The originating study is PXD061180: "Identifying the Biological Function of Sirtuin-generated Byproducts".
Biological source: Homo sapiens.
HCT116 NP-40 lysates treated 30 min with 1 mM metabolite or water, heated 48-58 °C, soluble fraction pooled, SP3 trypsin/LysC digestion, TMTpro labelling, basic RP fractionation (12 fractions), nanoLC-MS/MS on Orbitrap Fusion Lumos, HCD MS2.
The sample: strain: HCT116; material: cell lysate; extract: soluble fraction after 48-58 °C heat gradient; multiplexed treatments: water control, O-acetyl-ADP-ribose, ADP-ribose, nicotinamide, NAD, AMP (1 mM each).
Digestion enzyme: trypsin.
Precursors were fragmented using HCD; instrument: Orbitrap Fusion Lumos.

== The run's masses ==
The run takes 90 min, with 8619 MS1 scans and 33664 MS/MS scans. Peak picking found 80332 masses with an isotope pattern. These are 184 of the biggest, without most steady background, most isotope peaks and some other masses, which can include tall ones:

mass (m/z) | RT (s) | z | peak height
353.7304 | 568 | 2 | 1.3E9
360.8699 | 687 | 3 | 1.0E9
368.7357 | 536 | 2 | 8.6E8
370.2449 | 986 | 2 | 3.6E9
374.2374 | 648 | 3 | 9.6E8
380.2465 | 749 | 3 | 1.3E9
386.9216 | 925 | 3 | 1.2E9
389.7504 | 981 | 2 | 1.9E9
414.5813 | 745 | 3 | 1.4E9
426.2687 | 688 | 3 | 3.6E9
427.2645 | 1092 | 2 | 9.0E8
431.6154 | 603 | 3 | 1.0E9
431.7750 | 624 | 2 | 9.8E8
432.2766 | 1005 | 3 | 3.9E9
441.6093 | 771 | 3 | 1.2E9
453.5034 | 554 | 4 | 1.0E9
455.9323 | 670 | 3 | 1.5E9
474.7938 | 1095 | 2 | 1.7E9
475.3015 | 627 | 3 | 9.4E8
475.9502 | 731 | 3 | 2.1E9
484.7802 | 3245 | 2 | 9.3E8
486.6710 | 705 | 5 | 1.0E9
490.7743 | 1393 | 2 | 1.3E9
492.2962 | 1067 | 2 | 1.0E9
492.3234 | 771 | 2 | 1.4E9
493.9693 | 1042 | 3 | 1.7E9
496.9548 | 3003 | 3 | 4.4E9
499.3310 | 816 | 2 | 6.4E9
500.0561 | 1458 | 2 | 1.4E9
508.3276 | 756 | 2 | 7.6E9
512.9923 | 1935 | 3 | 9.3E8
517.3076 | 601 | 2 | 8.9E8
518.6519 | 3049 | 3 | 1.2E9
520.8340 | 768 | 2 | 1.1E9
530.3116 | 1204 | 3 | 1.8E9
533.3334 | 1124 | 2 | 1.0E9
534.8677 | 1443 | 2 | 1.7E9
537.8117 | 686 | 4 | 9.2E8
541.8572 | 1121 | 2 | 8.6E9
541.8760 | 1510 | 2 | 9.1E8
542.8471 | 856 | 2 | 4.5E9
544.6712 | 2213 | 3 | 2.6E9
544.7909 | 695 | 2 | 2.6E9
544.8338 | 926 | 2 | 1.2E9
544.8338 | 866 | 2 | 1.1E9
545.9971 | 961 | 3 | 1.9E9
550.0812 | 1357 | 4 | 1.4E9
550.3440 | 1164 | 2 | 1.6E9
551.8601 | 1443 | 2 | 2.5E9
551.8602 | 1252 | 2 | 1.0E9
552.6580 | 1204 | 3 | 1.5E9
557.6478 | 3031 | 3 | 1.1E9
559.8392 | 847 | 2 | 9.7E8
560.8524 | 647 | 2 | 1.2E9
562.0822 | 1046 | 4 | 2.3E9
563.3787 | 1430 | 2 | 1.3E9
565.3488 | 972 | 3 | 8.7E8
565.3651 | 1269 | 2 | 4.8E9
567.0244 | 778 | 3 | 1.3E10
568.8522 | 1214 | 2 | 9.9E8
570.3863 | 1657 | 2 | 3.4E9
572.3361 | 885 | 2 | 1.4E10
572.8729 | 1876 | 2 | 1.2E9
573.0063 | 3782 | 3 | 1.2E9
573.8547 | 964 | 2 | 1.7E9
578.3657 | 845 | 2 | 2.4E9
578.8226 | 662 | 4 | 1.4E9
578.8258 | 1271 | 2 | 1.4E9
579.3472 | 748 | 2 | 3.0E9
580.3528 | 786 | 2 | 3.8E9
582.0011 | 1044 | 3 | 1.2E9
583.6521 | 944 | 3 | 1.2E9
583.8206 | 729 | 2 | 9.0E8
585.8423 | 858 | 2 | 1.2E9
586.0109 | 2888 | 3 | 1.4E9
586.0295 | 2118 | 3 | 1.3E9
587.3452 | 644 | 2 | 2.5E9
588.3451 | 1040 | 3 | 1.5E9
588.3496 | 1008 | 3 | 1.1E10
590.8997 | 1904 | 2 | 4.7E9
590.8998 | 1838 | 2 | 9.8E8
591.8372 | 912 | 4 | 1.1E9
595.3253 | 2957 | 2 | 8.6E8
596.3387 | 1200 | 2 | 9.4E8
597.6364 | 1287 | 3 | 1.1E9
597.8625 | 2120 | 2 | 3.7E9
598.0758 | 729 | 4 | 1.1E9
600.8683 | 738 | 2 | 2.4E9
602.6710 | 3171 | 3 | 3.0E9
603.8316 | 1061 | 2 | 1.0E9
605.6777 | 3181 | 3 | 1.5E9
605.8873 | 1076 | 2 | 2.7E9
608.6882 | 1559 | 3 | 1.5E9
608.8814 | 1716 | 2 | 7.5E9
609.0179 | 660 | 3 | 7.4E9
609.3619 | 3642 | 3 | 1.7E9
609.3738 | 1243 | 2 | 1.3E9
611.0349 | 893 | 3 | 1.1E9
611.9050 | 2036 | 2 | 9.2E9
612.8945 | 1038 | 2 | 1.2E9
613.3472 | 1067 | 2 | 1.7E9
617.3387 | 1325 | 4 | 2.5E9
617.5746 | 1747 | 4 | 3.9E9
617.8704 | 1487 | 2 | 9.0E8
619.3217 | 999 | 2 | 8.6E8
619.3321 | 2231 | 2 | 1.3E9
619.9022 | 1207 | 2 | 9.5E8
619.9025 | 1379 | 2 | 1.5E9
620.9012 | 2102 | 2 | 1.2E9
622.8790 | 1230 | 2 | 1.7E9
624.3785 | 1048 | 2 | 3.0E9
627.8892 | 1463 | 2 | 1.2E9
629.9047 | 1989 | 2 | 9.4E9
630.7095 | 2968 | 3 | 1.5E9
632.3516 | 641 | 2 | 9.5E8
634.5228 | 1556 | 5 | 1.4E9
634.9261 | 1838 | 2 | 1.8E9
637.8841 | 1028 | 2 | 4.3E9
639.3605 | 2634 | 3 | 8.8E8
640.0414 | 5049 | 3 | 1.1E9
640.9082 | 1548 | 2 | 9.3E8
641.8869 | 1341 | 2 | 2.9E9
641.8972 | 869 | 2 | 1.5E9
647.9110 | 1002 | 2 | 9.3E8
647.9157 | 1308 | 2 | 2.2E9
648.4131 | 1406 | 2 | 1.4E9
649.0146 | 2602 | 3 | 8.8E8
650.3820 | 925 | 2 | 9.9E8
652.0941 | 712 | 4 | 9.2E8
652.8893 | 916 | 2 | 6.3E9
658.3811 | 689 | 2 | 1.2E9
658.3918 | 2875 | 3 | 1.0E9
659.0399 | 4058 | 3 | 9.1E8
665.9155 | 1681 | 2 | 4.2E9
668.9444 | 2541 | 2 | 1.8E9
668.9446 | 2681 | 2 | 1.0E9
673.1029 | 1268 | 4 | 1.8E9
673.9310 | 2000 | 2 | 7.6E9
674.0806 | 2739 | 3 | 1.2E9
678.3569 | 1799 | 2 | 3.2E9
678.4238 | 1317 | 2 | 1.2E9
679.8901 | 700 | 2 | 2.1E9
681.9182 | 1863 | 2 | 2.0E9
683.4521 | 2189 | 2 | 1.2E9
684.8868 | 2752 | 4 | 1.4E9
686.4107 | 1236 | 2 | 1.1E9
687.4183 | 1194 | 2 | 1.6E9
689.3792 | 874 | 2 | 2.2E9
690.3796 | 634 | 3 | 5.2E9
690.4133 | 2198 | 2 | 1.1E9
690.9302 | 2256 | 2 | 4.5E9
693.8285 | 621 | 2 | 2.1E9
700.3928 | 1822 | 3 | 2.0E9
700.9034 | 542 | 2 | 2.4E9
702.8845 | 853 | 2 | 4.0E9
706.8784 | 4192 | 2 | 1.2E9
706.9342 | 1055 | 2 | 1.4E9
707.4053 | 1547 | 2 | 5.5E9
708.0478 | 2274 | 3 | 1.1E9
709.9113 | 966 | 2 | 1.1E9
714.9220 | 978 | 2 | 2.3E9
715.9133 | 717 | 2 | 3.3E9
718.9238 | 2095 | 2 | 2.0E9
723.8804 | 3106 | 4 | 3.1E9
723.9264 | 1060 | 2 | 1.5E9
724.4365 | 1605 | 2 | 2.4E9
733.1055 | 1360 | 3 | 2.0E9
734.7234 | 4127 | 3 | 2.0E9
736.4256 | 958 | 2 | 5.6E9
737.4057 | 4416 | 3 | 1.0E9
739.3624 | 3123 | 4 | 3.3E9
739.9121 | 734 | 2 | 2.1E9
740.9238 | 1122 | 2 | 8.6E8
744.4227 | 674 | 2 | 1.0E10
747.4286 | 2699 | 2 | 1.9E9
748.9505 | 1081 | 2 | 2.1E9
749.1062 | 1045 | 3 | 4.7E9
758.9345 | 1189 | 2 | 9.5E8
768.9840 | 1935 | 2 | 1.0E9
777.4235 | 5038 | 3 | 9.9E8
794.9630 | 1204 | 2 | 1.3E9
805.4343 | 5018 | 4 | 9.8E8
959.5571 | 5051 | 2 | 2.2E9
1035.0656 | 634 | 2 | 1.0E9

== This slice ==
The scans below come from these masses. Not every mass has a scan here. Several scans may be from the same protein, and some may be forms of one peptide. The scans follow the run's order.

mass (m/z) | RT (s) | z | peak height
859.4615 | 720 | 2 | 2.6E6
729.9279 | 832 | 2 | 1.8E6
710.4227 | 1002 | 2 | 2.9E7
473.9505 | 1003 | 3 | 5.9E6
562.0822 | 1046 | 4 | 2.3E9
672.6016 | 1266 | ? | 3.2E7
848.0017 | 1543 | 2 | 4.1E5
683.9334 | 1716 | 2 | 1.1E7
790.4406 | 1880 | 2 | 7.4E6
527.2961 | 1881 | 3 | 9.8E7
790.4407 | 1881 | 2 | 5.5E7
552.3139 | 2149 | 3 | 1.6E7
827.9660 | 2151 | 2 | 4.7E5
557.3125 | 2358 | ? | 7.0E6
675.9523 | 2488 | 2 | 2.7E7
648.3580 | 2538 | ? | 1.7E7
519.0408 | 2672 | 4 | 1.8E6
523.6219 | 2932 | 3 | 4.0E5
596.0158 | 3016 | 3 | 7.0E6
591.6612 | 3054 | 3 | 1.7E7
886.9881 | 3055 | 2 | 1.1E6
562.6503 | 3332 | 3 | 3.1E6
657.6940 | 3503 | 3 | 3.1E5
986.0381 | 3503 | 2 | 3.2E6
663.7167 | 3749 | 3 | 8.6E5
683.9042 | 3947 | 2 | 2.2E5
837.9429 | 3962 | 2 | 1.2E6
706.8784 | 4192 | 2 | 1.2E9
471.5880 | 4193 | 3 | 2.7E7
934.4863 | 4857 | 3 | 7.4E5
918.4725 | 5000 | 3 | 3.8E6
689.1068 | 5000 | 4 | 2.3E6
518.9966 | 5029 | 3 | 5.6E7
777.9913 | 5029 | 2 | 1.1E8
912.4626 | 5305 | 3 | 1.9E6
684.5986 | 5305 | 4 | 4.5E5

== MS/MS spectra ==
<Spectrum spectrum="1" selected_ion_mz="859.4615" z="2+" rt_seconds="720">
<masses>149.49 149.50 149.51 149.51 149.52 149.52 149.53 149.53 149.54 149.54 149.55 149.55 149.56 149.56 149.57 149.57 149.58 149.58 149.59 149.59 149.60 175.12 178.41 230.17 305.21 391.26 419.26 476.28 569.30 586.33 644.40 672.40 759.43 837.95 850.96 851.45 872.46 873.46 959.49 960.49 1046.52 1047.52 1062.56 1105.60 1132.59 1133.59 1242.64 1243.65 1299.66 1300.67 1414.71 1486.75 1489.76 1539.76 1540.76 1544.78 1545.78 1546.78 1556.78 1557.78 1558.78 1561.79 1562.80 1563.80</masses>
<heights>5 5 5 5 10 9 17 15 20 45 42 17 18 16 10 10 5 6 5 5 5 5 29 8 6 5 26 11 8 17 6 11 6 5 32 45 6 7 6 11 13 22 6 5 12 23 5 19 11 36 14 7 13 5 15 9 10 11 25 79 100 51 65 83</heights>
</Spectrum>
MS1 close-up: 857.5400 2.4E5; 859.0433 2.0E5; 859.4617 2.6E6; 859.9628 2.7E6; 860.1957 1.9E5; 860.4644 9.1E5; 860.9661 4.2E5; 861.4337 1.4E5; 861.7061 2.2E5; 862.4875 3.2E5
Putative peptide: [TMTpro]-NGPVSSGTGAPGSLGR (90%)
Fragment assignments: 175.12 (y1); 586.33 (y6); 872.46 (y10); 959.49 (y11); 1046.52 (y12); 1242.64 (y14); 1299.66 (y15); 419.26 (b1); 476.28 (b2); 672.40 (b4); 759.43 (b5); 1132.59 (b10); 569.30 (y6-NH3); 391.26 (a1); 644.40 (a4); 305.21 (intact tag); 873.46 (y10 13C)

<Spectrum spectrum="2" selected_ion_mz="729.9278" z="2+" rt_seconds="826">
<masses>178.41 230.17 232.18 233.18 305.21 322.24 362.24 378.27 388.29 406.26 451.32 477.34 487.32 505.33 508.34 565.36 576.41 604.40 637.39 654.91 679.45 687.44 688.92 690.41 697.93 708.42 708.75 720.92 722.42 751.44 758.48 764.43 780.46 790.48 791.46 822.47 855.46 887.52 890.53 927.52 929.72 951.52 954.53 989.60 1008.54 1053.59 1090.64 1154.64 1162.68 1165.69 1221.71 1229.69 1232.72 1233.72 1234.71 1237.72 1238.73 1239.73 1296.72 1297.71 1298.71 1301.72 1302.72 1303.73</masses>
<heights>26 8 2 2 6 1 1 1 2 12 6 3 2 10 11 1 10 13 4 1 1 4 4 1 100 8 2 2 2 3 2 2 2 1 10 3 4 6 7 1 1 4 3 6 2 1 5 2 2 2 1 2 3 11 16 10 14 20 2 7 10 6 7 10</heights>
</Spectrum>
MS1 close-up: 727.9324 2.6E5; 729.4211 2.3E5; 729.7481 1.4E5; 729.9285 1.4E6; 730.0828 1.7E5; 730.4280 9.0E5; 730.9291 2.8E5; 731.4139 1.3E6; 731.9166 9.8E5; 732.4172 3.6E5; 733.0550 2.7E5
Putative peptide: [TMTpro]-TVVM[Oxidation]AEGK[TMTpro] (99%)
Fragment assignments: 451.32 (y1); 508.34 (y2); 637.39 (y3); 708.42 (y4); 855.46 (y5); 954.53 (y6); 1053.59 (y7); 406.26 (b1); 505.33 (b2); 604.40 (b3); 751.44 (b4); 822.47 (b5); 951.52 (b6); 1008.54 (b7); 690.41 (y4-H2O); 791.46 (y5-CH4SO); 890.53 (y6-CH4SO); 989.60 (y7-CH4SO); 487.32 (b2-H2O); 687.44 (b4-CH4SO); 758.48 (b5-CH4SO); 887.52 (b6-CH4SO); 378.27 (a1); 477.34 (a2); 576.41 (a3); 697.93 (prec-CH4SO++); 720.92 (prec-H2O++); 305.21 (intact tag)

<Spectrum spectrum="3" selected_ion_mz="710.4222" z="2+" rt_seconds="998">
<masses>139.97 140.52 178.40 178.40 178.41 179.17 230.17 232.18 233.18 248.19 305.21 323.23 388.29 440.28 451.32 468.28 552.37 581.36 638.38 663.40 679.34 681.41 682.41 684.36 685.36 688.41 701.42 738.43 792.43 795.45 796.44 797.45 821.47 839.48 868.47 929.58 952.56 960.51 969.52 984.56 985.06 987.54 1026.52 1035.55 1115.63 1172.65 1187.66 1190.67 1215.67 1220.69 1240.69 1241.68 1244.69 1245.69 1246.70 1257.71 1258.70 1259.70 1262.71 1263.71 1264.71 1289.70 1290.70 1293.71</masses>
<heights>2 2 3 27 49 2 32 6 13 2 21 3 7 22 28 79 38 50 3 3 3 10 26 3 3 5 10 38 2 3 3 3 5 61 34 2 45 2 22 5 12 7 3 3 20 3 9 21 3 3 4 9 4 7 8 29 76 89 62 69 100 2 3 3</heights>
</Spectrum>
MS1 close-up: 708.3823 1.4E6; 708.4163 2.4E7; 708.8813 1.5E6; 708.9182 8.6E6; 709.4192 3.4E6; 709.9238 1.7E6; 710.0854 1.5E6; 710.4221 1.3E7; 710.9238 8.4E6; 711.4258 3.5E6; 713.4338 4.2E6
Putative peptide: [TMTpro]-YITGETK[TMTpro] (99%)
Fragment assignments: 451.32 (y1); 552.37 (y2); 681.41 (y3); 738.43 (y4); 839.48 (y5); 952.56 (y6); 468.28 (b1); 581.36 (b2); 682.41 (b3); 868.47 (b5); 969.52 (b6); 663.40 (y3-H2O); 821.47 (y5-H2O); 440.28 (a1); 701.42 (prec-H2O++); 305.21 (intact tag)

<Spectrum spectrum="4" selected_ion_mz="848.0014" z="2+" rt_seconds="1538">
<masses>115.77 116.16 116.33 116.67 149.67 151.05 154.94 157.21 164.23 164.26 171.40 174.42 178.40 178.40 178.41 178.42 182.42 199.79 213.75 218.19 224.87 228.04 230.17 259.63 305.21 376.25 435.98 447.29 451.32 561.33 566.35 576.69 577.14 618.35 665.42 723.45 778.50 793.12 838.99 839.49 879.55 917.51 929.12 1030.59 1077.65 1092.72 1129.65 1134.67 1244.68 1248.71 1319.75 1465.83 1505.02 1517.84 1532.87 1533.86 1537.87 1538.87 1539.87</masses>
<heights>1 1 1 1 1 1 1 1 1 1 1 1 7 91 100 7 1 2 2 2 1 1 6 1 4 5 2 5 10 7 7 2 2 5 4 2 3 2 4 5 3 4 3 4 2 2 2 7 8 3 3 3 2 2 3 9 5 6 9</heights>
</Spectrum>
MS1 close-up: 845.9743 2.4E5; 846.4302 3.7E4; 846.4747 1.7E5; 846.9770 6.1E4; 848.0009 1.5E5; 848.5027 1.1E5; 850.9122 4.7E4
Putative peptide: [TMTpro]-AANGPTTLVDK[TMTpro] (99%)
Fragment assignments: 451.32 (y1); 566.35 (y2); 665.42 (y3); 778.50 (y4); 879.55 (y5); 1077.65 (y7); 1134.67 (y8); 1248.71 (y9); 1319.75 (y10); 376.25 (b1); 447.29 (b2); 561.33 (b3); 618.35 (b4); 917.51 (b7); 1030.59 (b8); 1129.65 (b9); 1244.68 (b10); 838.99 (prec-H2O++); 839.49 (prec-NH3++); 305.21 (intact tag)

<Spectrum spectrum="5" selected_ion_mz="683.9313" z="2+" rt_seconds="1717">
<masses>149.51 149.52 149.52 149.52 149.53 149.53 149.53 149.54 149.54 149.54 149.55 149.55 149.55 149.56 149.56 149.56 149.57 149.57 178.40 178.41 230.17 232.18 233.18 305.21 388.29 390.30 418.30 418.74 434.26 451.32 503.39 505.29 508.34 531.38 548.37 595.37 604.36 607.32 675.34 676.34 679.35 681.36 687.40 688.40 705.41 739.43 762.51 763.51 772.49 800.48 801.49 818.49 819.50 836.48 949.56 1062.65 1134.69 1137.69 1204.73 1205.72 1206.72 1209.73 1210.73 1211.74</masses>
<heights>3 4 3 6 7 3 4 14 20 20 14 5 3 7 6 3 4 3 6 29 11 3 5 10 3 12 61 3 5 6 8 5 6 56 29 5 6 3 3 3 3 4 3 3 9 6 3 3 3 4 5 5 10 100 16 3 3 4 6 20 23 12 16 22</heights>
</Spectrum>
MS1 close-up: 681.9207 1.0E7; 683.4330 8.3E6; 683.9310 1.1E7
Putative peptide: [TMTpro]-LIPGSSGK[TMTpro] (98%)
Fragment assignments: 451.32 (y1); 508.34 (y2); 595.37 (y3); 739.43 (y5); 836.48 (y6); 418.74 (y6++); 949.56 (y7); 418.30 (b1); 531.38 (b2); 772.49 (b5); 390.30 (a1); 503.39 (a2); 305.21 (intact tag)

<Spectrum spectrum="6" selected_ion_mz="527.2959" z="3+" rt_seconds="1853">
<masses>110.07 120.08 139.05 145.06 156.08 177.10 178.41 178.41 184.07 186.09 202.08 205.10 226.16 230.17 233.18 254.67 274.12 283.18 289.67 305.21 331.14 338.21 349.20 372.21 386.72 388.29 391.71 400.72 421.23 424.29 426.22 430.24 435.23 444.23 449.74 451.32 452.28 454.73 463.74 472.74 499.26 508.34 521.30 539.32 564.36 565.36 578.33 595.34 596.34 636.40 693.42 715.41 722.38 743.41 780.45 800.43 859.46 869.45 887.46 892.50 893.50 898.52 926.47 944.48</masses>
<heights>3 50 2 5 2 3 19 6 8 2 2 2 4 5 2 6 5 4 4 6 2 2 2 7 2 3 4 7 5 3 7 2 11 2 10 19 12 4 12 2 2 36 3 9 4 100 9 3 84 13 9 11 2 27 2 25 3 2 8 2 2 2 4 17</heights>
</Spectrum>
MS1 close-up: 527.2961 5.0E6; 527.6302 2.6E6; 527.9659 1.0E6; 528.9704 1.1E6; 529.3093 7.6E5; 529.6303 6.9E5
Putative peptide: [TMTpro]-FSGFGSGAGGK[TMTpro] (99%)
Fragment assignments: 451.32 (y1); 226.16 (y1++); 508.34 (y2); 254.67 (y2++); 565.36 (y3); 283.18 (y3++); 636.40 (y4); 693.42 (y5); 780.45 (y6); 452.28 (b1); 539.32 (b2); 596.34 (b3); 743.41 (b4); 800.43 (b5); 887.46 (b6); 944.48 (b7); 578.33 (b3-H2O); 869.45 (b6-H2O); 926.47 (b7-H2O); 424.29 (a1); 715.41 (a4); 859.46 (a6); 145.06 (int SG); 177.10 (int GF-CO); 184.07 (int GSG-H2O); 186.09 (int GAG); 202.08 (int GSG); 205.10 (int GF); 120.08 (imm(F)); 305.21 (intact tag)

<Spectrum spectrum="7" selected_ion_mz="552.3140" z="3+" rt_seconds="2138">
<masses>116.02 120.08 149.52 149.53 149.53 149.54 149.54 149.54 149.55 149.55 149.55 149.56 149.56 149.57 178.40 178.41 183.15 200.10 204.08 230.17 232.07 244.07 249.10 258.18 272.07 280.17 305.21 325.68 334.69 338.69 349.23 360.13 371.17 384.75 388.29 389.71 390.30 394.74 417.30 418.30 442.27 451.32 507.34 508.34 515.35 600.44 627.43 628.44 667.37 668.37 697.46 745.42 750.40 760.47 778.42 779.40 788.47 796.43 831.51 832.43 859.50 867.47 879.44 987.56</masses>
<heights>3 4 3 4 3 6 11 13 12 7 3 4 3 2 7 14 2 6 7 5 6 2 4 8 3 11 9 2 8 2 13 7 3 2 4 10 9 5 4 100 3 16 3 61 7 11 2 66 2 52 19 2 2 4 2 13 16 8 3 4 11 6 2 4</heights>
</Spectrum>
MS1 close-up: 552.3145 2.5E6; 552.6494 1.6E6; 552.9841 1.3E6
Putative peptide: [TMTpro]-LPIC[Carbamidomethyl]AQC[Carbamidomethyl]GK[TMTpro] (99%)
Fragment assignments: 451.32 (y1); 508.34 (y2); 668.37 (y3); 334.69 (y3++); 796.43 (y4); 867.47 (y5); 418.30 (b1); 515.35 (b2); 628.44 (b3); 788.47 (b4); 859.50 (b5); 987.56 (b6); 778.42 (y4-H2O); 779.40 (y4-NH3); 390.30 (a1); 600.44 (a3); 760.47 (a4); 831.51 (a5); 200.10 (int AQ); 204.08 (int C[Carbamidomethyl]A-CO); 232.07 (int C[Carbamidomethyl]A); 360.13 (int C[Carbamidomethyl]AQ); 371.17 (int PIC[Carbamidomethyl]); 305.21 (intact tag)

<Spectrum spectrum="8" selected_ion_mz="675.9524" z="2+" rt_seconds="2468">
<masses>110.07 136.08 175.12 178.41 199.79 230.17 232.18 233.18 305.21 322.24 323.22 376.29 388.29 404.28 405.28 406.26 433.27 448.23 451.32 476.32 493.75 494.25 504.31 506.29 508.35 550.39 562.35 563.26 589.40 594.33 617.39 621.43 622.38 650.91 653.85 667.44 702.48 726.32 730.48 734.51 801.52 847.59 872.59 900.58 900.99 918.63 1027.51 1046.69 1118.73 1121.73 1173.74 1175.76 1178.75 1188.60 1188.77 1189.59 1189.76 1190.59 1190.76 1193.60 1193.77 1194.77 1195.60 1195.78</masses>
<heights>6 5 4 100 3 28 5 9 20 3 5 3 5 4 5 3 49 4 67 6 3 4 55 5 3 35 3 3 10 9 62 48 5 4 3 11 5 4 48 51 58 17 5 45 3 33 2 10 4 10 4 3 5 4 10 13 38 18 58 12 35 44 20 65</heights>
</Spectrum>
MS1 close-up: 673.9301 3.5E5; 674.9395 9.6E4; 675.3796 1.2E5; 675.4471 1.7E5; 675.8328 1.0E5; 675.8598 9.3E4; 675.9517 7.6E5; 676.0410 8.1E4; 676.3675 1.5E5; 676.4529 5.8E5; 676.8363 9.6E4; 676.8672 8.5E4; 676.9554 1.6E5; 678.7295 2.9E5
Putative peptide: [TMTpro]-QAILAVK[TMTpro] (50%); [TMTpro]-QALLAVK[TMTpro] (50%)
I/L variants: identical fragment masses.
Fragment assignments for the leading candidate: 451.32 (y1); 550.39 (y2); 621.43 (y3); 734.51 (y4); 847.59 (y5); 918.63 (y6); 433.27 (b1); 504.31 (b2); 617.39 (b3); 730.48 (b4); 801.52 (b5); 900.58 (b6); 405.28 (a1); 476.32 (a2); 589.40 (a3); 702.48 (a4); 872.59 (a6); 667.44 (prec-NH3++); 305.21 (intact tag)

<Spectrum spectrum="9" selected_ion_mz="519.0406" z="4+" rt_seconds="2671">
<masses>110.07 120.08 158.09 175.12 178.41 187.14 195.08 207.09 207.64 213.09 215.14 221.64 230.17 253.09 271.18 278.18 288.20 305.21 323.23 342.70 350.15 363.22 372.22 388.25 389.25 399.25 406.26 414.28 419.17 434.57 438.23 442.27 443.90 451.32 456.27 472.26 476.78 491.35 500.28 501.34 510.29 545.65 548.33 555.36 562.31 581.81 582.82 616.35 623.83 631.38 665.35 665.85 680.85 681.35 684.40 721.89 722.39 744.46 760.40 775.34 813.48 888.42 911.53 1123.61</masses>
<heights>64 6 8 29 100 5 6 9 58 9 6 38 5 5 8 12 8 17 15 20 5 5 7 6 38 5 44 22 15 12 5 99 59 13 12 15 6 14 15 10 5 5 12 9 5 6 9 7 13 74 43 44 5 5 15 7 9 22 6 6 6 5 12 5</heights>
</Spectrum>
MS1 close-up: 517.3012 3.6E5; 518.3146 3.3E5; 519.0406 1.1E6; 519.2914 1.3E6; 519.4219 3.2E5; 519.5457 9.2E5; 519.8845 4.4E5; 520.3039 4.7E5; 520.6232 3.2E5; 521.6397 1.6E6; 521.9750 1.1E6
Putative peptide: [TMTpro]-HLEINPDHS[Dehydrated]IIETLR (90%)
Fragment assignments: 175.12 (y1); 288.20 (y2); 389.25 (y3); 631.38 (y5); 744.46 (y6); 813.48 (y7); 581.81 (y10++); 442.27 (b1); 221.64 (b1++); 555.36 (b2); 278.18 (b2++); 684.40 (b3); 342.70 (b3++); 399.25 (b4++); 911.53 (b5); 456.27 (b5++); 1123.61 (b7); 562.31 (b7++); 665.35 (b9++); 443.90 (b9+++); 721.89 (b10++); 158.09 (y1-NH3); 271.18 (y2-NH3); 372.22 (y3-NH3); 500.28 (y4-H2O); 414.28 (a1); 187.14 (int TL-CO); 207.09 (int HS[Dehydrated]); 213.09 (int PD); 215.14 (int TL); 253.09 (int DH); 350.15 (int PDH); 419.17 (int PDHS[Dehydrated]); 110.07 (imm(H)); 305.21 (intact tag); 665.85 (b9++ 13C); 722.39 (b10++ 13C)

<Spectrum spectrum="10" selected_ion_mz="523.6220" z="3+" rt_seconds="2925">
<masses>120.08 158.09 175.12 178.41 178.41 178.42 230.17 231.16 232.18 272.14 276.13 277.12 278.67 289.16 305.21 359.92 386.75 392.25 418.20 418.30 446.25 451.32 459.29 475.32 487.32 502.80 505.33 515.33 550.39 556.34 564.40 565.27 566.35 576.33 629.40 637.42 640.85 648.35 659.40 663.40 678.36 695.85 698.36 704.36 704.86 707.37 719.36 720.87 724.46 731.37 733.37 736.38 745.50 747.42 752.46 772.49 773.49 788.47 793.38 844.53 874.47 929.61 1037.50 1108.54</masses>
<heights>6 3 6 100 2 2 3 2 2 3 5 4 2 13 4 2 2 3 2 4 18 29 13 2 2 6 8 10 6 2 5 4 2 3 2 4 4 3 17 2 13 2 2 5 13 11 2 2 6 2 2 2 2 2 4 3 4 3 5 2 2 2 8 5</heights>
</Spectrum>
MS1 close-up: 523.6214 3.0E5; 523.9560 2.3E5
Putative peptide: [TMTpro]-RAPFDLFENR (99%)
Fragment assignments: 175.12 (y1); 289.16 (y2); 418.20 (y3); 565.27 (y4); 678.36 (y5); 793.38 (y6); 1037.50 (y8); 1108.54 (y9); 231.16 (b1++); 446.25 (b5++); 502.80 (b6++); 576.33 (b7++); 640.85 (b8++); 158.09 (y1-NH3); 272.14 (y2-NH3); 515.33 (b2-NH3); 874.47 (b5-NH3); 120.08 (imm(F)); 305.21 (intact tag)

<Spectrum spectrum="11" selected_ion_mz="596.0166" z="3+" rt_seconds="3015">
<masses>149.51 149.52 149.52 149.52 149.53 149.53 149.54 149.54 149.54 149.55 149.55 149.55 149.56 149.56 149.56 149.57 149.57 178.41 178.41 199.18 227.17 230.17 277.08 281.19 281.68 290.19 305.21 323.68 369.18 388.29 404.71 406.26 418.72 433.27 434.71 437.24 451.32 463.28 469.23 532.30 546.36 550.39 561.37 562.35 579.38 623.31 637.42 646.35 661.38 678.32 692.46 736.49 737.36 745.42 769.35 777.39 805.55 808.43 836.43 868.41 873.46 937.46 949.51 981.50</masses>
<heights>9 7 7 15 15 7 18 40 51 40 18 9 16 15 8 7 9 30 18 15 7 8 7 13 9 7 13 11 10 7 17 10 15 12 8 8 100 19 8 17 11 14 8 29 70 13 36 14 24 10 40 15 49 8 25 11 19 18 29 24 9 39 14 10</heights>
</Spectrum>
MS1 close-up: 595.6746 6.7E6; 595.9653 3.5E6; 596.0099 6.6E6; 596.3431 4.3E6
Putative peptide: [TMTpro]-QLDM[Oxidation]ELVSVK[TMTpro] (99%)
Fragment assignments: 451.32 (y1); 550.39 (y2); 637.42 (y3); 736.49 (y4); 433.27 (b1); 546.36 (b2); 661.38 (b3); 808.43 (b4); 937.46 (b5); 873.46 (b5-CH4SO); 305.21 (intact tag)

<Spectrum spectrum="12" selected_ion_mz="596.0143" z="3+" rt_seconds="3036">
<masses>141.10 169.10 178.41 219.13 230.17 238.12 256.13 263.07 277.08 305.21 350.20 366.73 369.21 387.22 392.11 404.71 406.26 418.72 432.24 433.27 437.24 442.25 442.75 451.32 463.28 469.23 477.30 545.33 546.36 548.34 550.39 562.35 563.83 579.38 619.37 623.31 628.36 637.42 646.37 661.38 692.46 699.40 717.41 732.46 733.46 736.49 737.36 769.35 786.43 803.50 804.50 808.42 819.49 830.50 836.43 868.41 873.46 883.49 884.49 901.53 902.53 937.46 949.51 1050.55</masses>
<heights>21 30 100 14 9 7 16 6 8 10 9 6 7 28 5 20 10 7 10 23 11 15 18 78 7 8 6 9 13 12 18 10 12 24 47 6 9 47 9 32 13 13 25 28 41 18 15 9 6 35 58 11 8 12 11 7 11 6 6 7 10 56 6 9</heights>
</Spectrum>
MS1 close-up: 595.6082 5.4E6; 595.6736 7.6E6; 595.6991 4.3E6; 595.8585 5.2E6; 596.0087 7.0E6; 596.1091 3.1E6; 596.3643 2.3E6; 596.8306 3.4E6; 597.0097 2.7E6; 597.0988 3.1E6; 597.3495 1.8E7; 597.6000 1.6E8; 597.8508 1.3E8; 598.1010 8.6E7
The same precursor as scan 11 and at about the same time. The peaks in common include scan 11's b2, b3, b4, b5, y1, y2, y3 and y4.
Putative peptide: [TMTpro]-QLDM[Oxidation]ELVSVK[TMTpro] (99%)
Fragment assignments: 451.32 (y1); 550.39 (y2); 637.42 (y3); 736.49 (y4); 433.27 (b1); 546.36 (b2); 661.38 (b3); 808.42 (b4); 937.46 (b5); 1050.55 (b6); 873.46 (b5-CH4SO); 392.11 (int DM[Oxidation]E); 305.21 (intact tag)

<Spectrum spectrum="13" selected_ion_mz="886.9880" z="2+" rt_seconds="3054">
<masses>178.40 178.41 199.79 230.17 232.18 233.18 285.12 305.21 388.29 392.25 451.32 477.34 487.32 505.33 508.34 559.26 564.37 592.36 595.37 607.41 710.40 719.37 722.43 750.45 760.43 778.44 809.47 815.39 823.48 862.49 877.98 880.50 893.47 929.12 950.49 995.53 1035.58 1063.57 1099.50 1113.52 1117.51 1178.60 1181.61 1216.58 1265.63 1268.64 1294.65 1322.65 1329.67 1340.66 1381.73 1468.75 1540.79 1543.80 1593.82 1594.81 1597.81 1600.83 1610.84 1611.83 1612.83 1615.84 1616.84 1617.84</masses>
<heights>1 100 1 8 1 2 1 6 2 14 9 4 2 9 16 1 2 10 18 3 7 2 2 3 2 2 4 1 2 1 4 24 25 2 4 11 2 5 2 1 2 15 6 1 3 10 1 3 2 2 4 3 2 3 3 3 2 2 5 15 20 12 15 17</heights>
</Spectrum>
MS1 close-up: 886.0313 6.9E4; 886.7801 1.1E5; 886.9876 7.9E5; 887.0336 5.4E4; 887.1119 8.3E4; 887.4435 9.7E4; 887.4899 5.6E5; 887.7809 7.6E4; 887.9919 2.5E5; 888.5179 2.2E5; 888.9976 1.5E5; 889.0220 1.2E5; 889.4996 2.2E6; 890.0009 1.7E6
Putative peptide: [TMTpro]-SISWDGLDSGK[TMTpro] (99%)
Fragment assignments: 451.32 (y1); 508.34 (y2); 595.37 (y3); 710.40 (y4); 823.48 (y5); 880.50 (y6); 995.53 (y7); 1181.61 (y8); 1268.64 (y9); 1381.73 (y10); 392.25 (b1); 505.33 (b2); 592.36 (b3); 778.44 (b4); 893.47 (b5); 950.49 (b6); 1063.57 (b7); 1178.60 (b8); 1265.63 (b9); 1322.65 (b10); 862.49 (y6-H2O); 487.32 (b2-H2O); 760.43 (b4-H2O); 477.34 (a2); 564.37 (a3); 750.45 (a4); 1035.58 (a7); 1294.65 (a10); 877.98 (prec-H2O++); 305.21 (intact tag)

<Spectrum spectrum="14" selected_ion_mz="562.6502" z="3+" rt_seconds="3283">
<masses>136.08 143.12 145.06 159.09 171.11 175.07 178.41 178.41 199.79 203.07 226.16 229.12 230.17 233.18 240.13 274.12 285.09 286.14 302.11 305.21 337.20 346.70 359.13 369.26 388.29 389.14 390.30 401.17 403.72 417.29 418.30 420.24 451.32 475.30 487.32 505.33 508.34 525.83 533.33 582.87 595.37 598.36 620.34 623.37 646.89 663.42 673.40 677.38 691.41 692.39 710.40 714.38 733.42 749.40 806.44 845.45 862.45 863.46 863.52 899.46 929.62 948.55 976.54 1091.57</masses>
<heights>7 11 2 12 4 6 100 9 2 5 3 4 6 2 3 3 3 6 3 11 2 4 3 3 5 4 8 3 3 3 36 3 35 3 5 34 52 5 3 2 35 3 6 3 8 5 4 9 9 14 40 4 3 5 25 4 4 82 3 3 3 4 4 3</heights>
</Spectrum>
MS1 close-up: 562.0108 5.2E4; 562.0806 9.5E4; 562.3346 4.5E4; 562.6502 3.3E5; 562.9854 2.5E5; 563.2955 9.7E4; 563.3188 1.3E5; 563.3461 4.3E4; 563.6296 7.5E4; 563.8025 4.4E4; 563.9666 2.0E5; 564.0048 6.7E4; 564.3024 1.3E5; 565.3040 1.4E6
Against scan 13, the neutral mass is about 87.03 Da lighter. Recurring here: scan 13's y1, y2, y3 and y4. Moved by the same mass: scan 13's b2 to 418.30 (b1 here), b3 to 505.33 (b2 here), b4 to 691.41 (b3 here), b5 to 806.44 (b4 here), b6 to 863.46 (b5 here).
Putative peptide: [TMTpro]-ISWDGLDSGK[TMTpro] (99%)
Fragment assignments: 451.32 (y1); 226.16 (y1++); 508.34 (y2); 595.37 (y3); 710.40 (y4); 418.30 (b1); 505.33 (b2); 691.41 (b3); 806.44 (b4); 863.46 (b5); 976.54 (b6); 1091.57 (b7); 692.39 (y4-H2O); 346.70 (y4-H2O++); 487.32 (b2-H2O); 673.40 (b3-H2O); 845.45 (b5-H2O); 390.30 (a1); 663.42 (a3); 948.55 (a6); 143.12 (int GL-CO); 145.06 (int SG); 171.11 (int GL); 175.07 (int DS-CO); 203.07 (int DS); 229.12 (int LD); 274.12 (int SW); 286.14 (int DGL); 302.11 (int WD); 359.13 (int WDG); 389.14 (int SWD); 401.17 (int DGLD); 159.09 (imm(W)); 305.21 (intact tag)

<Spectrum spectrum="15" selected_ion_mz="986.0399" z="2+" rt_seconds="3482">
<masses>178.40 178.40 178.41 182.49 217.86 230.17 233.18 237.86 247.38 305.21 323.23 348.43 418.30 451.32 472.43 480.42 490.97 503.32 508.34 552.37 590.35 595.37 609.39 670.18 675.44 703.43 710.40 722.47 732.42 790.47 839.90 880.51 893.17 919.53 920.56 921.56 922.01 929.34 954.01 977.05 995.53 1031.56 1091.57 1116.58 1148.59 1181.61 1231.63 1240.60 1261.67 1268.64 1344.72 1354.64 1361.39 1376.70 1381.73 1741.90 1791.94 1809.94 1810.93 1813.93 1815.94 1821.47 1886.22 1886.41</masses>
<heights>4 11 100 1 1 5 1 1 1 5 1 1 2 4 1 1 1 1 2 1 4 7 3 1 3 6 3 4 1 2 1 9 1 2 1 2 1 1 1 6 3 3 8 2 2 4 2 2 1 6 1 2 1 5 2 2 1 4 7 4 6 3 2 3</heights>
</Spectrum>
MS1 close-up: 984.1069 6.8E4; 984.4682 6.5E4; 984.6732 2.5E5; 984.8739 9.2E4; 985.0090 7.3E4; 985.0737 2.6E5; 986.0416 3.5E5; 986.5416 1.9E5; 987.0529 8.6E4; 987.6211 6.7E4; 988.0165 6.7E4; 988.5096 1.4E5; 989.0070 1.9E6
Compared with scan 13, this peptide measures about 198.10 Da heavier. Shared peaks include that scan's y2, y3, y4, y6, y7, y8, y9 and y10. Shifted by that mass: that scan's b1 to 590.35 (b3 here), b2 to 703.43 (b4 here), b3 to 790.47 (b5 here), b5 to 1091.57 (b7 here), b6 to 1148.59 (b8 here).
Putative peptide: [TMTpro]-PTSISWDGLDSGK[TMTpro] (99%)
Fragment assignments: 451.32 (y1); 508.34 (y2); 595.37 (y3); 710.40 (y4); 880.51 (y6); 995.53 (y7); 1181.61 (y8); 1268.64 (y9); 1381.73 (y10); 503.32 (b2); 590.35 (b3); 703.43 (b4); 790.47 (b5); 1091.57 (b7); 1148.59 (b8); 1261.67 (b9); 1376.70 (b10); 675.44 (a4); 305.21 (intact tag)

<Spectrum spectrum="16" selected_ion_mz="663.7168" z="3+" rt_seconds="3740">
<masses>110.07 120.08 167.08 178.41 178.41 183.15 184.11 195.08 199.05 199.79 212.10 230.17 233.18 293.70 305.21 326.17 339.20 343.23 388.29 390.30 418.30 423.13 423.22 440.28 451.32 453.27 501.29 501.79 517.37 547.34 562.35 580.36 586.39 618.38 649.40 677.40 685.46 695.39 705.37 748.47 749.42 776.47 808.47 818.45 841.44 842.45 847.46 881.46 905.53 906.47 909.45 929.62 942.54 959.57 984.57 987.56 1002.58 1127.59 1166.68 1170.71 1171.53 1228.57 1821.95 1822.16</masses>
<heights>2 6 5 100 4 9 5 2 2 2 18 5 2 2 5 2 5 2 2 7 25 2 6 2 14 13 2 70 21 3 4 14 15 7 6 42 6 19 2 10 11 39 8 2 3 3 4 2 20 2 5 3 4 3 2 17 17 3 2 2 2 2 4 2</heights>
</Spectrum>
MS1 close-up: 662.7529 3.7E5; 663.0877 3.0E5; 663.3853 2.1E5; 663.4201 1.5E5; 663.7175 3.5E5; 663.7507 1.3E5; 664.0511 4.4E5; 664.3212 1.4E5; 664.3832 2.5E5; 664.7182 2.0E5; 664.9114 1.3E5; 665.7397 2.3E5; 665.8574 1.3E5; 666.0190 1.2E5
Putative peptide: [TMTpro]-IVC[Carbamidomethyl]VPNPPIDEK[TMTpro] (99%)
Fragment assignments: 451.32 (y1); 580.36 (y2); 695.39 (y3); 808.47 (y4); 905.53 (y5); 453.27 (y5++); 1002.58 (y6); 501.79 (y6++); 418.30 (b1); 517.37 (b2); 677.40 (b3); 776.47 (b4); 987.56 (b6); 562.35 (y2-H2O); 984.57 (y6-H2O); 390.30 (a1); 649.40 (a3); 748.47 (a4); 959.57 (a6); 184.11 (int PN-CO); 212.10 (int PN); 326.17 (int PID); 423.22 (int PPID); 305.21 (intact tag)

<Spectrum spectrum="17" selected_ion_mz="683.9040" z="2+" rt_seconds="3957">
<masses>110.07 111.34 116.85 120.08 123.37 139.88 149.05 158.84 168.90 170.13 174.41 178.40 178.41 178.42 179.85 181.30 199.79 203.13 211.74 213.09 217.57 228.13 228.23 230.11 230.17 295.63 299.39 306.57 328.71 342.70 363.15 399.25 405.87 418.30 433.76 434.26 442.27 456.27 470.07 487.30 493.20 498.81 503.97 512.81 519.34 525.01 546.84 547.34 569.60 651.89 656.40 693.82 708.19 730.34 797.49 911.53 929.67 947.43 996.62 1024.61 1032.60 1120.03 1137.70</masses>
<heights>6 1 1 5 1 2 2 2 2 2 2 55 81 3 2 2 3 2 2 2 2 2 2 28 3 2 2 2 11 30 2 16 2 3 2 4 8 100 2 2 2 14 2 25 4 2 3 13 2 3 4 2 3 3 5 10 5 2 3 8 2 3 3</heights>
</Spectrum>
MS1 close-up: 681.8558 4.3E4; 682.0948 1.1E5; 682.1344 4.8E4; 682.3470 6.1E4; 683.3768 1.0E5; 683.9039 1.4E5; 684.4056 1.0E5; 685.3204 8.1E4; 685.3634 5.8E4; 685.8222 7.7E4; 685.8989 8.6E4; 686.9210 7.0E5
Putative peptide: [TMTpro]-ELHINLIPN (95%)
Fragment assignments: 230.11 (y2); 434.26 (b1); 547.34 (b2); 797.49 (b4); 399.25 (b4++); 911.53 (b5); 456.27 (b5++); 1024.61 (b6); 512.81 (b6++); 1137.70 (b7); 213.09 (y2-NH3); 519.34 (a2); 656.40 (a3); 996.62 (a6); 228.13 (int IN); 110.07 (imm(H))

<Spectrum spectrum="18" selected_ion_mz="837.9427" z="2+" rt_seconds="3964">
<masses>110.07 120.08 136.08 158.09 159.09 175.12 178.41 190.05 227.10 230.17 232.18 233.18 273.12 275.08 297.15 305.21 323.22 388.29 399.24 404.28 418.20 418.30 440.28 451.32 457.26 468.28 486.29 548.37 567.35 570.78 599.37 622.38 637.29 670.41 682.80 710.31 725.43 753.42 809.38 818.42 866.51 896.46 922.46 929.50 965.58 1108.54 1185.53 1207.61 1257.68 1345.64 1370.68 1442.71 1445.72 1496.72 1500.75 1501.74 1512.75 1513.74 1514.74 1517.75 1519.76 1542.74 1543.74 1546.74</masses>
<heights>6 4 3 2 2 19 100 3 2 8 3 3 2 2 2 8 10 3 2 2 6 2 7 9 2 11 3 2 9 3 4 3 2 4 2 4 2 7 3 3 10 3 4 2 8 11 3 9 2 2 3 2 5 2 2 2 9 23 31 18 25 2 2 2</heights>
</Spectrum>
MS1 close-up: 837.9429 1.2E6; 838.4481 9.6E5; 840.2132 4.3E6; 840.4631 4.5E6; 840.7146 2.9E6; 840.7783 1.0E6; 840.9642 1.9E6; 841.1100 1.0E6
Putative peptide: [TMTpro]-YVWLVYEQDR (99%)
Fragment assignments: 175.12 (y1); 418.20 (y3); 710.31 (y5); 809.38 (y6); 922.46 (y7); 1108.54 (y8); 1207.61 (y9); 468.28 (b1); 567.35 (b2); 753.42 (b3); 866.51 (b4); 965.58 (b5); 1257.68 (b7); 158.09 (y1-NH3); 273.12 (y2-NH3); 440.28 (a1); 725.43 (a3); 399.24 (int VWL); 136.08 (imm(Y)); 159.09 (imm(W)); 305.21 (intact tag)

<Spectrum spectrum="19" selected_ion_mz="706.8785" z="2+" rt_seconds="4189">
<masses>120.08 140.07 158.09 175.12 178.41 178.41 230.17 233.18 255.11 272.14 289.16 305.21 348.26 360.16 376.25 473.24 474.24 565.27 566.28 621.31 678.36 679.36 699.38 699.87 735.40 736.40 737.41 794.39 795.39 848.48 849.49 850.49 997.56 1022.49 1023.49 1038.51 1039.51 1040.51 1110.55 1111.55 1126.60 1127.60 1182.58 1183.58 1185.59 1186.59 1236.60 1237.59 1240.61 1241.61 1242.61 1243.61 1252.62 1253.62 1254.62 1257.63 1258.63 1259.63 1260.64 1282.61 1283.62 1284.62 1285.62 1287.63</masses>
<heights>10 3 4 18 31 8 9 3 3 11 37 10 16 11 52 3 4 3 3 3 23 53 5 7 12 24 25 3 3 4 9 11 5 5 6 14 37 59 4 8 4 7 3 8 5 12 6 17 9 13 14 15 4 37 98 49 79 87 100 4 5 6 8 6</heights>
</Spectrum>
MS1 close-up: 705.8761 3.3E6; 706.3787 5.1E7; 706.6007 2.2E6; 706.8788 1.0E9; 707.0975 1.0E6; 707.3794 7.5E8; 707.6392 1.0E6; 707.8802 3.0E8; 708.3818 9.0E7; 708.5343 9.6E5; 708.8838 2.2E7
Compared with scan 10, this peptide measures about 156.10 Da lighter. Recurring here: that scan's y1, y2, y4 and y5.
Putative peptide: [TMTpro]-APFDLFENR (99%)
Fragment assignments: 175.12 (y1); 289.16 (y2); 565.27 (y4); 678.36 (y5); 376.25 (b1); 735.40 (b4); 848.48 (b5); 158.09 (y1-NH3); 272.14 (y2-NH3); 348.26 (a1); 120.08 (imm(F)); 305.21 (intact tag)

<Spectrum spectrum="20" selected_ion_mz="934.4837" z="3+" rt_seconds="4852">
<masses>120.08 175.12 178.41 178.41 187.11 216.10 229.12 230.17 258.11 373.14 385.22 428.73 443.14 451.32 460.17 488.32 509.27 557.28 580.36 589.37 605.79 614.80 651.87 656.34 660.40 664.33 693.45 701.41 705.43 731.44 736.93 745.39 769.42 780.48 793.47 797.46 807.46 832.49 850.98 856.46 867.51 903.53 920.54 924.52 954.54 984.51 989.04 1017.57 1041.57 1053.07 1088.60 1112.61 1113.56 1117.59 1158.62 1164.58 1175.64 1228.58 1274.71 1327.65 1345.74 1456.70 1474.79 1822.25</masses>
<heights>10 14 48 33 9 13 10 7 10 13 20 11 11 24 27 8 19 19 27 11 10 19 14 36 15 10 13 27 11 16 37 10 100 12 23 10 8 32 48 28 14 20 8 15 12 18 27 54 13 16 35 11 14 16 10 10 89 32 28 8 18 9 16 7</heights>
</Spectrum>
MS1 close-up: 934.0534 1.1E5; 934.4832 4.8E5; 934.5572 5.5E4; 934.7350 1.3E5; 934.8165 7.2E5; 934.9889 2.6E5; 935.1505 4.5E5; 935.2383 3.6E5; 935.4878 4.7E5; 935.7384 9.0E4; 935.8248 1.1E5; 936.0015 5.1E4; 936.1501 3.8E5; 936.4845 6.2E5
Putative peptide: [TMTpro]-GM[Oxidation]FLSQEDVEAVSANATAATTVLR (99%)
Fragment assignments: 175.12 (y1); 488.32 (y4); 589.37 (y5); 660.40 (y6); 731.44 (y7); 832.49 (y8); 903.53 (y9); 1017.57 (y10); 1088.60 (y11); 1175.64 (y12); 1274.71 (y13); 1345.74 (y14); 1474.79 (y15); 509.27 (b2); 656.34 (b3); 769.42 (b4); 856.46 (b5); 984.51 (b6); 1113.56 (b7); 1228.58 (b8); 1327.65 (b9); 1456.70 (b10); 1158.62 (y12-NH3); 705.43 (b4-CH4SO); 1164.58 (b8-CH4SO); 187.11 (int VS); 216.10 (int SQ); 229.12 (int VE); 258.11 (int QE); 373.14 (int QED); 460.17 (int SQED); 120.08 (imm(F))

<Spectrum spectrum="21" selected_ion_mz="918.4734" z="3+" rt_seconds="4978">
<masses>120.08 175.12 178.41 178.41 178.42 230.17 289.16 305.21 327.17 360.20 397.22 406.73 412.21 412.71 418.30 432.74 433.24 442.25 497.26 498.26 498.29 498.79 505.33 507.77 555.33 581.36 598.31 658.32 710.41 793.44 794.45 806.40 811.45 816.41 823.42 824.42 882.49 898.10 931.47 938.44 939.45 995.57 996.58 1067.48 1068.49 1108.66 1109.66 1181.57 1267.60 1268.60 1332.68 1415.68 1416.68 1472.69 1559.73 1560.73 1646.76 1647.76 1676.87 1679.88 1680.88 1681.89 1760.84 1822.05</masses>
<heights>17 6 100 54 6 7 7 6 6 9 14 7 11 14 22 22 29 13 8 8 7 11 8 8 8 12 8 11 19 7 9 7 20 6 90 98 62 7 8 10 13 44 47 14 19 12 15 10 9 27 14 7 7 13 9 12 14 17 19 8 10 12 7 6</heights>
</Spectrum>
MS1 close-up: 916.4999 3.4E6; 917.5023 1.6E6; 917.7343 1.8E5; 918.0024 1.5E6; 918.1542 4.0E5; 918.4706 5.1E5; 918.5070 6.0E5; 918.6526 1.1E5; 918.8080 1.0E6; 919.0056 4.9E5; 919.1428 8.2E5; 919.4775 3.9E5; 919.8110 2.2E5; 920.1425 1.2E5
Putative peptide: [TMTpro]-LYETALLSSGFSLEDPQTHANR (99%)
Fragment assignments: 175.12 (y1); 289.16 (y2); 360.20 (y3); 497.26 (y4); 598.31 (y5); 823.42 (y7); 412.21 (y7++); 938.44 (y8); 1067.48 (y9); 1267.60 (y11); 418.30 (b1); 581.36 (b2); 710.41 (b3); 811.45 (b4); 882.49 (b5); 995.57 (b6); 1108.66 (b7); 806.40 (y7-NH3); 793.44 (b4-H2O); 327.17 (int PQT); 120.08 (imm(F)); 305.21 (intact tag); 996.58 (b6 13C); 1109.66 (b7 13C)

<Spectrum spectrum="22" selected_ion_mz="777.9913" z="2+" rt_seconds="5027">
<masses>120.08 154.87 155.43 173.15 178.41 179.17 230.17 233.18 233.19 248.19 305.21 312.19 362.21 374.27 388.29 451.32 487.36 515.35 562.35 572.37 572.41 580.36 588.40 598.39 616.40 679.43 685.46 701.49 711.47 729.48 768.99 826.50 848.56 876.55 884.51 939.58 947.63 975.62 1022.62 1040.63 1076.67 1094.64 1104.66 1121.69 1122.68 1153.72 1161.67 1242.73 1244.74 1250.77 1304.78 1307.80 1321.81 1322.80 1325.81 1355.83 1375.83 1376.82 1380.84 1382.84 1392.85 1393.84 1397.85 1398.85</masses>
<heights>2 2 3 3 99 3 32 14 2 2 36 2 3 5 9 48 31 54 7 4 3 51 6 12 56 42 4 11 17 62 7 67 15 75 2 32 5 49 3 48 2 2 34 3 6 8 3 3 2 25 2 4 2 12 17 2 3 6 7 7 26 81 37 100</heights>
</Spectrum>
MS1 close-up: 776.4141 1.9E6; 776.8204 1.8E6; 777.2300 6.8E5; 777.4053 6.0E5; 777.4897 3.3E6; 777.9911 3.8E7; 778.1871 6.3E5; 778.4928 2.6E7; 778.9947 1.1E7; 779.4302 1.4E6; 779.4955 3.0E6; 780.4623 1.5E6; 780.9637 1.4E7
Putative peptide: [TMTpro]-PITLFVEK[TMTpro] (99%)
Fragment assignments: 451.32 (y1); 580.36 (y2); 679.43 (y3); 826.50 (y4); 939.58 (y5); 1040.63 (y6); 1153.72 (y7); 515.35 (b2); 616.40 (b3); 729.48 (b4); 876.55 (b5); 975.62 (b6); 1104.66 (b7); 562.35 (y2-H2O); 1022.62 (y6-H2O); 598.39 (b3-H2O); 711.47 (b4-H2O); 374.27 (a1); 487.36 (a2); 588.40 (a3); 701.49 (a4); 848.56 (a5); 947.63 (a6); 1076.67 (a7); 768.99 (prec-H2O++); 362.21 (int TLF); 120.08 (imm(F)); 305.21 (intact tag)

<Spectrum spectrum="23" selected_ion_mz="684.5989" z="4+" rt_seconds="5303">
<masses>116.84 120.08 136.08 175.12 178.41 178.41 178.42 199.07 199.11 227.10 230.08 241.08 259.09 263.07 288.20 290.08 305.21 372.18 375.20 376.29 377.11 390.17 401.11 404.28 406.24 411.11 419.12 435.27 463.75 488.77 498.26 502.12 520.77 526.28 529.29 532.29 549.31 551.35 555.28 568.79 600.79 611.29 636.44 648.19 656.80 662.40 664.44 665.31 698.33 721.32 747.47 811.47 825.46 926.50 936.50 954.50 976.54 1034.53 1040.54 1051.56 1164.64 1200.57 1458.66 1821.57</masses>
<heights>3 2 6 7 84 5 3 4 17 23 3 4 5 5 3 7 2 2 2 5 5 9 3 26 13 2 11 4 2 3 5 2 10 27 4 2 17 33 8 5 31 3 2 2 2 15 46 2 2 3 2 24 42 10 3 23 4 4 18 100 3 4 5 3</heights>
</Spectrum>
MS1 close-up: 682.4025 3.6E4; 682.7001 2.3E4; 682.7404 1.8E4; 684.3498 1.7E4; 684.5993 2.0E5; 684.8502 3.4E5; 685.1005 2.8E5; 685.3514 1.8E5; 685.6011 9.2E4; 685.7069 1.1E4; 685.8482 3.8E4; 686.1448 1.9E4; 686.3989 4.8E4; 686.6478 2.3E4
Putative peptide: [TMTpro]-VFIM[Oxidation]DNC[Carbamidomethyl]EELIPEYLNFIR (99%)
Fragment assignments: 175.12 (y1); 288.20 (y2); 435.27 (y3); 549.31 (y4); 662.40 (y5); 825.46 (y6); 954.50 (y7); 1051.56 (y8); 526.28 (y8++); 1164.64 (y9); 404.28 (b1); 551.35 (b2); 664.44 (b3); 811.47 (b4); 926.50 (b5); 1040.54 (b6); 1200.57 (b7); 1458.66 (b9); 532.29 (y4-NH3); 936.50 (y7-H2O); 1034.53 (y8-NH3); 747.47 (b4-CH4SO); 976.54 (b6-CH4SO); 376.29 (a1); 636.44 (a3); 199.11 (int PE-CO); 227.10 (int PE); 230.08 (int DN); 241.08 (int EE-H2O); 259.09 (int EE); 263.07 (int M[Oxidation]D); 290.08 (int C[Carbamidomethyl]E); 372.18 (int EEL); 375.20 (int LNF); 377.11 (int M[Oxidation]DN); 390.17 (int PEY); 401.11 (int C[Carbamidomethyl]EE-H2O); 419.12 (int C[Carbamidomethyl]EE); 120.08 (imm(F)); 136.08 (imm(Y)); 305.21 (intact tag)

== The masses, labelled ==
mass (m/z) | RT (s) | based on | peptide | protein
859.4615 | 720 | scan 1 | [TMTpro]-NGPVSSGTGAPGSLGR | GPRIN1
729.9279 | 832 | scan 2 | [TMTpro]-TVVM[Oxidation]AEGK[TMTpro] | PHLDA1
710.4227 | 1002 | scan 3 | [TMTpro]-YITGETK[TMTpro] | HSP90AA1 (or a close relative)
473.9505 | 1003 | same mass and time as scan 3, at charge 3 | [TMTpro]-YITGETK[TMTpro] | HSP90AA1 (or a close relative)
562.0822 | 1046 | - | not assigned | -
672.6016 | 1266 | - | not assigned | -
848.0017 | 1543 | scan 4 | [TMTpro]-AANGPTTLVDK[TMTpro] | NUP50
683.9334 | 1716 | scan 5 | [TMTpro]-LIPGSSGK[TMTpro] | GPRIN1
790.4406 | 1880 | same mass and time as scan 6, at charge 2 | [TMTpro]-FSGFGSGAGGK[TMTpro] | NUP50
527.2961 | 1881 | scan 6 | [TMTpro]-FSGFGSGAGGK[TMTpro] | NUP50
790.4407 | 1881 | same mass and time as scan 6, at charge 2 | [TMTpro]-FSGFGSGAGGK[TMTpro] | NUP50
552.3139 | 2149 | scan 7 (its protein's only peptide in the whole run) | [TMTpro]-LPIC[Carbamidomethyl]AQC[Carbamidomethyl]GK[TMTpro] | ZNF330 (rests on one peptide)
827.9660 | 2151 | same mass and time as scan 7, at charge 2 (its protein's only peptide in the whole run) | [TMTpro]-LPIC[Carbamidomethyl]AQC[Carbamidomethyl]GK[TMTpro] | ZNF330 (rests on one peptide)
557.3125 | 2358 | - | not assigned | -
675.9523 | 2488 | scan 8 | [TMTpro]-QAILAVK[TMTpro] (I or L uncertain) | PHLDA1 (or a close relative)
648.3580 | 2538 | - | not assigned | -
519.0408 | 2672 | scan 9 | [TMTpro]-HLEINPDHS[Dehydrated]IIETLR | HSP90AA1
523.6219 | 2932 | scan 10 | [TMTpro]-RAPFDLFENR | HSP90AA1
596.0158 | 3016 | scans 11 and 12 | [TMTpro]-QLDM[Oxidation]ELVSVK[TMTpro] | RCOR1
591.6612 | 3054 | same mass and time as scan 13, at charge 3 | [TMTpro]-SISWDGLDSGK[TMTpro] | PEBP1
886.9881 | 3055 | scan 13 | [TMTpro]-SISWDGLDSGK[TMTpro] | PEBP1
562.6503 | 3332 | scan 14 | [TMTpro]-ISWDGLDSGK[TMTpro] | PEBP1
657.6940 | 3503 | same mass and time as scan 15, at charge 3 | [TMTpro]-PTSISWDGLDSGK[TMTpro] | PEBP1
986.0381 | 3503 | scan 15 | [TMTpro]-PTSISWDGLDSGK[TMTpro] | PEBP1
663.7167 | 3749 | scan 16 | [TMTpro]-IVC[Carbamidomethyl]VPNPPIDEK[TMTpro] | NUP50
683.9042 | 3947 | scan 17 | [TMTpro]-ELHINLIPN | HSP90AA1 (or a close relative)
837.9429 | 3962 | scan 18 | [TMTpro]-YVWLVYEQDR | PEBP1
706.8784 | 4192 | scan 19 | [TMTpro]-APFDLFENR | HSP90AA1
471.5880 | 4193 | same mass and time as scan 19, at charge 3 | [TMTpro]-APFDLFENR | HSP90AA1
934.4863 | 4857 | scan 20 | [TMTpro]-GM[Oxidation]FLSQEDVEAVSANATAATTVLR | RCOR1
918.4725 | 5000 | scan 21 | [TMTpro]-LYETALLSSGFSLEDPQTHANR | HSP90AA1
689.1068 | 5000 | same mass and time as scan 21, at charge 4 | [TMTpro]-LYETALLSSGFSLEDPQTHANR | HSP90AA1
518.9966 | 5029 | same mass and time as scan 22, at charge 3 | [TMTpro]-PITLFVEK[TMTpro] | HSP90AA1 (or a close relative)
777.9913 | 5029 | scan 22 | [TMTpro]-PITLFVEK[TMTpro] | HSP90AA1 (or a close relative)
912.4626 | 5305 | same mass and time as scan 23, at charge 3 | [TMTpro]-VFIM[Oxidation]DNC[Carbamidomethyl]EELIPEYLNFIR | HSP90AA1
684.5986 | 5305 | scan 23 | [TMTpro]-VFIM[Oxidation]DNC[Carbamidomethyl]EELIPEYLNFIR | HSP90AA1

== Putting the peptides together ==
- Scans 1 and 5: 2 peptides of G protein-regulated inducer of neurite outgrowth 1 (GPRIN1, Q7Z2K8). These scans cover residues 321-344 of its 1008 residues.
- Scans 2 and 8: 2 peptides of Pleckstrin homology-like domain family A member 1 (PHLDA1, Q8WV24). These scans cover residues 253-260 and 287-293 of its 401 residues. 1 of the peptides could also come from a close relative.
- Scans 3, 9, 10, 17, 19, 21, 22 and 23: 8 peptides of Heat shock protein HSP 90-alpha (HSP90AA1, P07900). These scans cover residues 75-83, 217-224, 346-355, 368-386, 493-499, 633-647 and 666-687 of its 732 residues. 3 of the peptides could also come from a close relative.
- Scans 4, 6 and 16: 3 peptides of Nuclear pore complex protein Nup50 (NUP50, Q9UKX7). These scans cover residues 73-83, 117-127 and 426-437 of its 468 residues.
- Scans 11, 12 and 20: 2 peptides of REST corepressor 1 (RCOR1, Q9UKL0). These scans cover residues 316-349 of its 485 residues.
- Scans 13, 14, 15 and 18: 4 peptides of Phosphatidylethanolamine-binding protein 1 (PEBP1, P30086). These scans cover residues 50-62 and 120-129 of its 187 residues.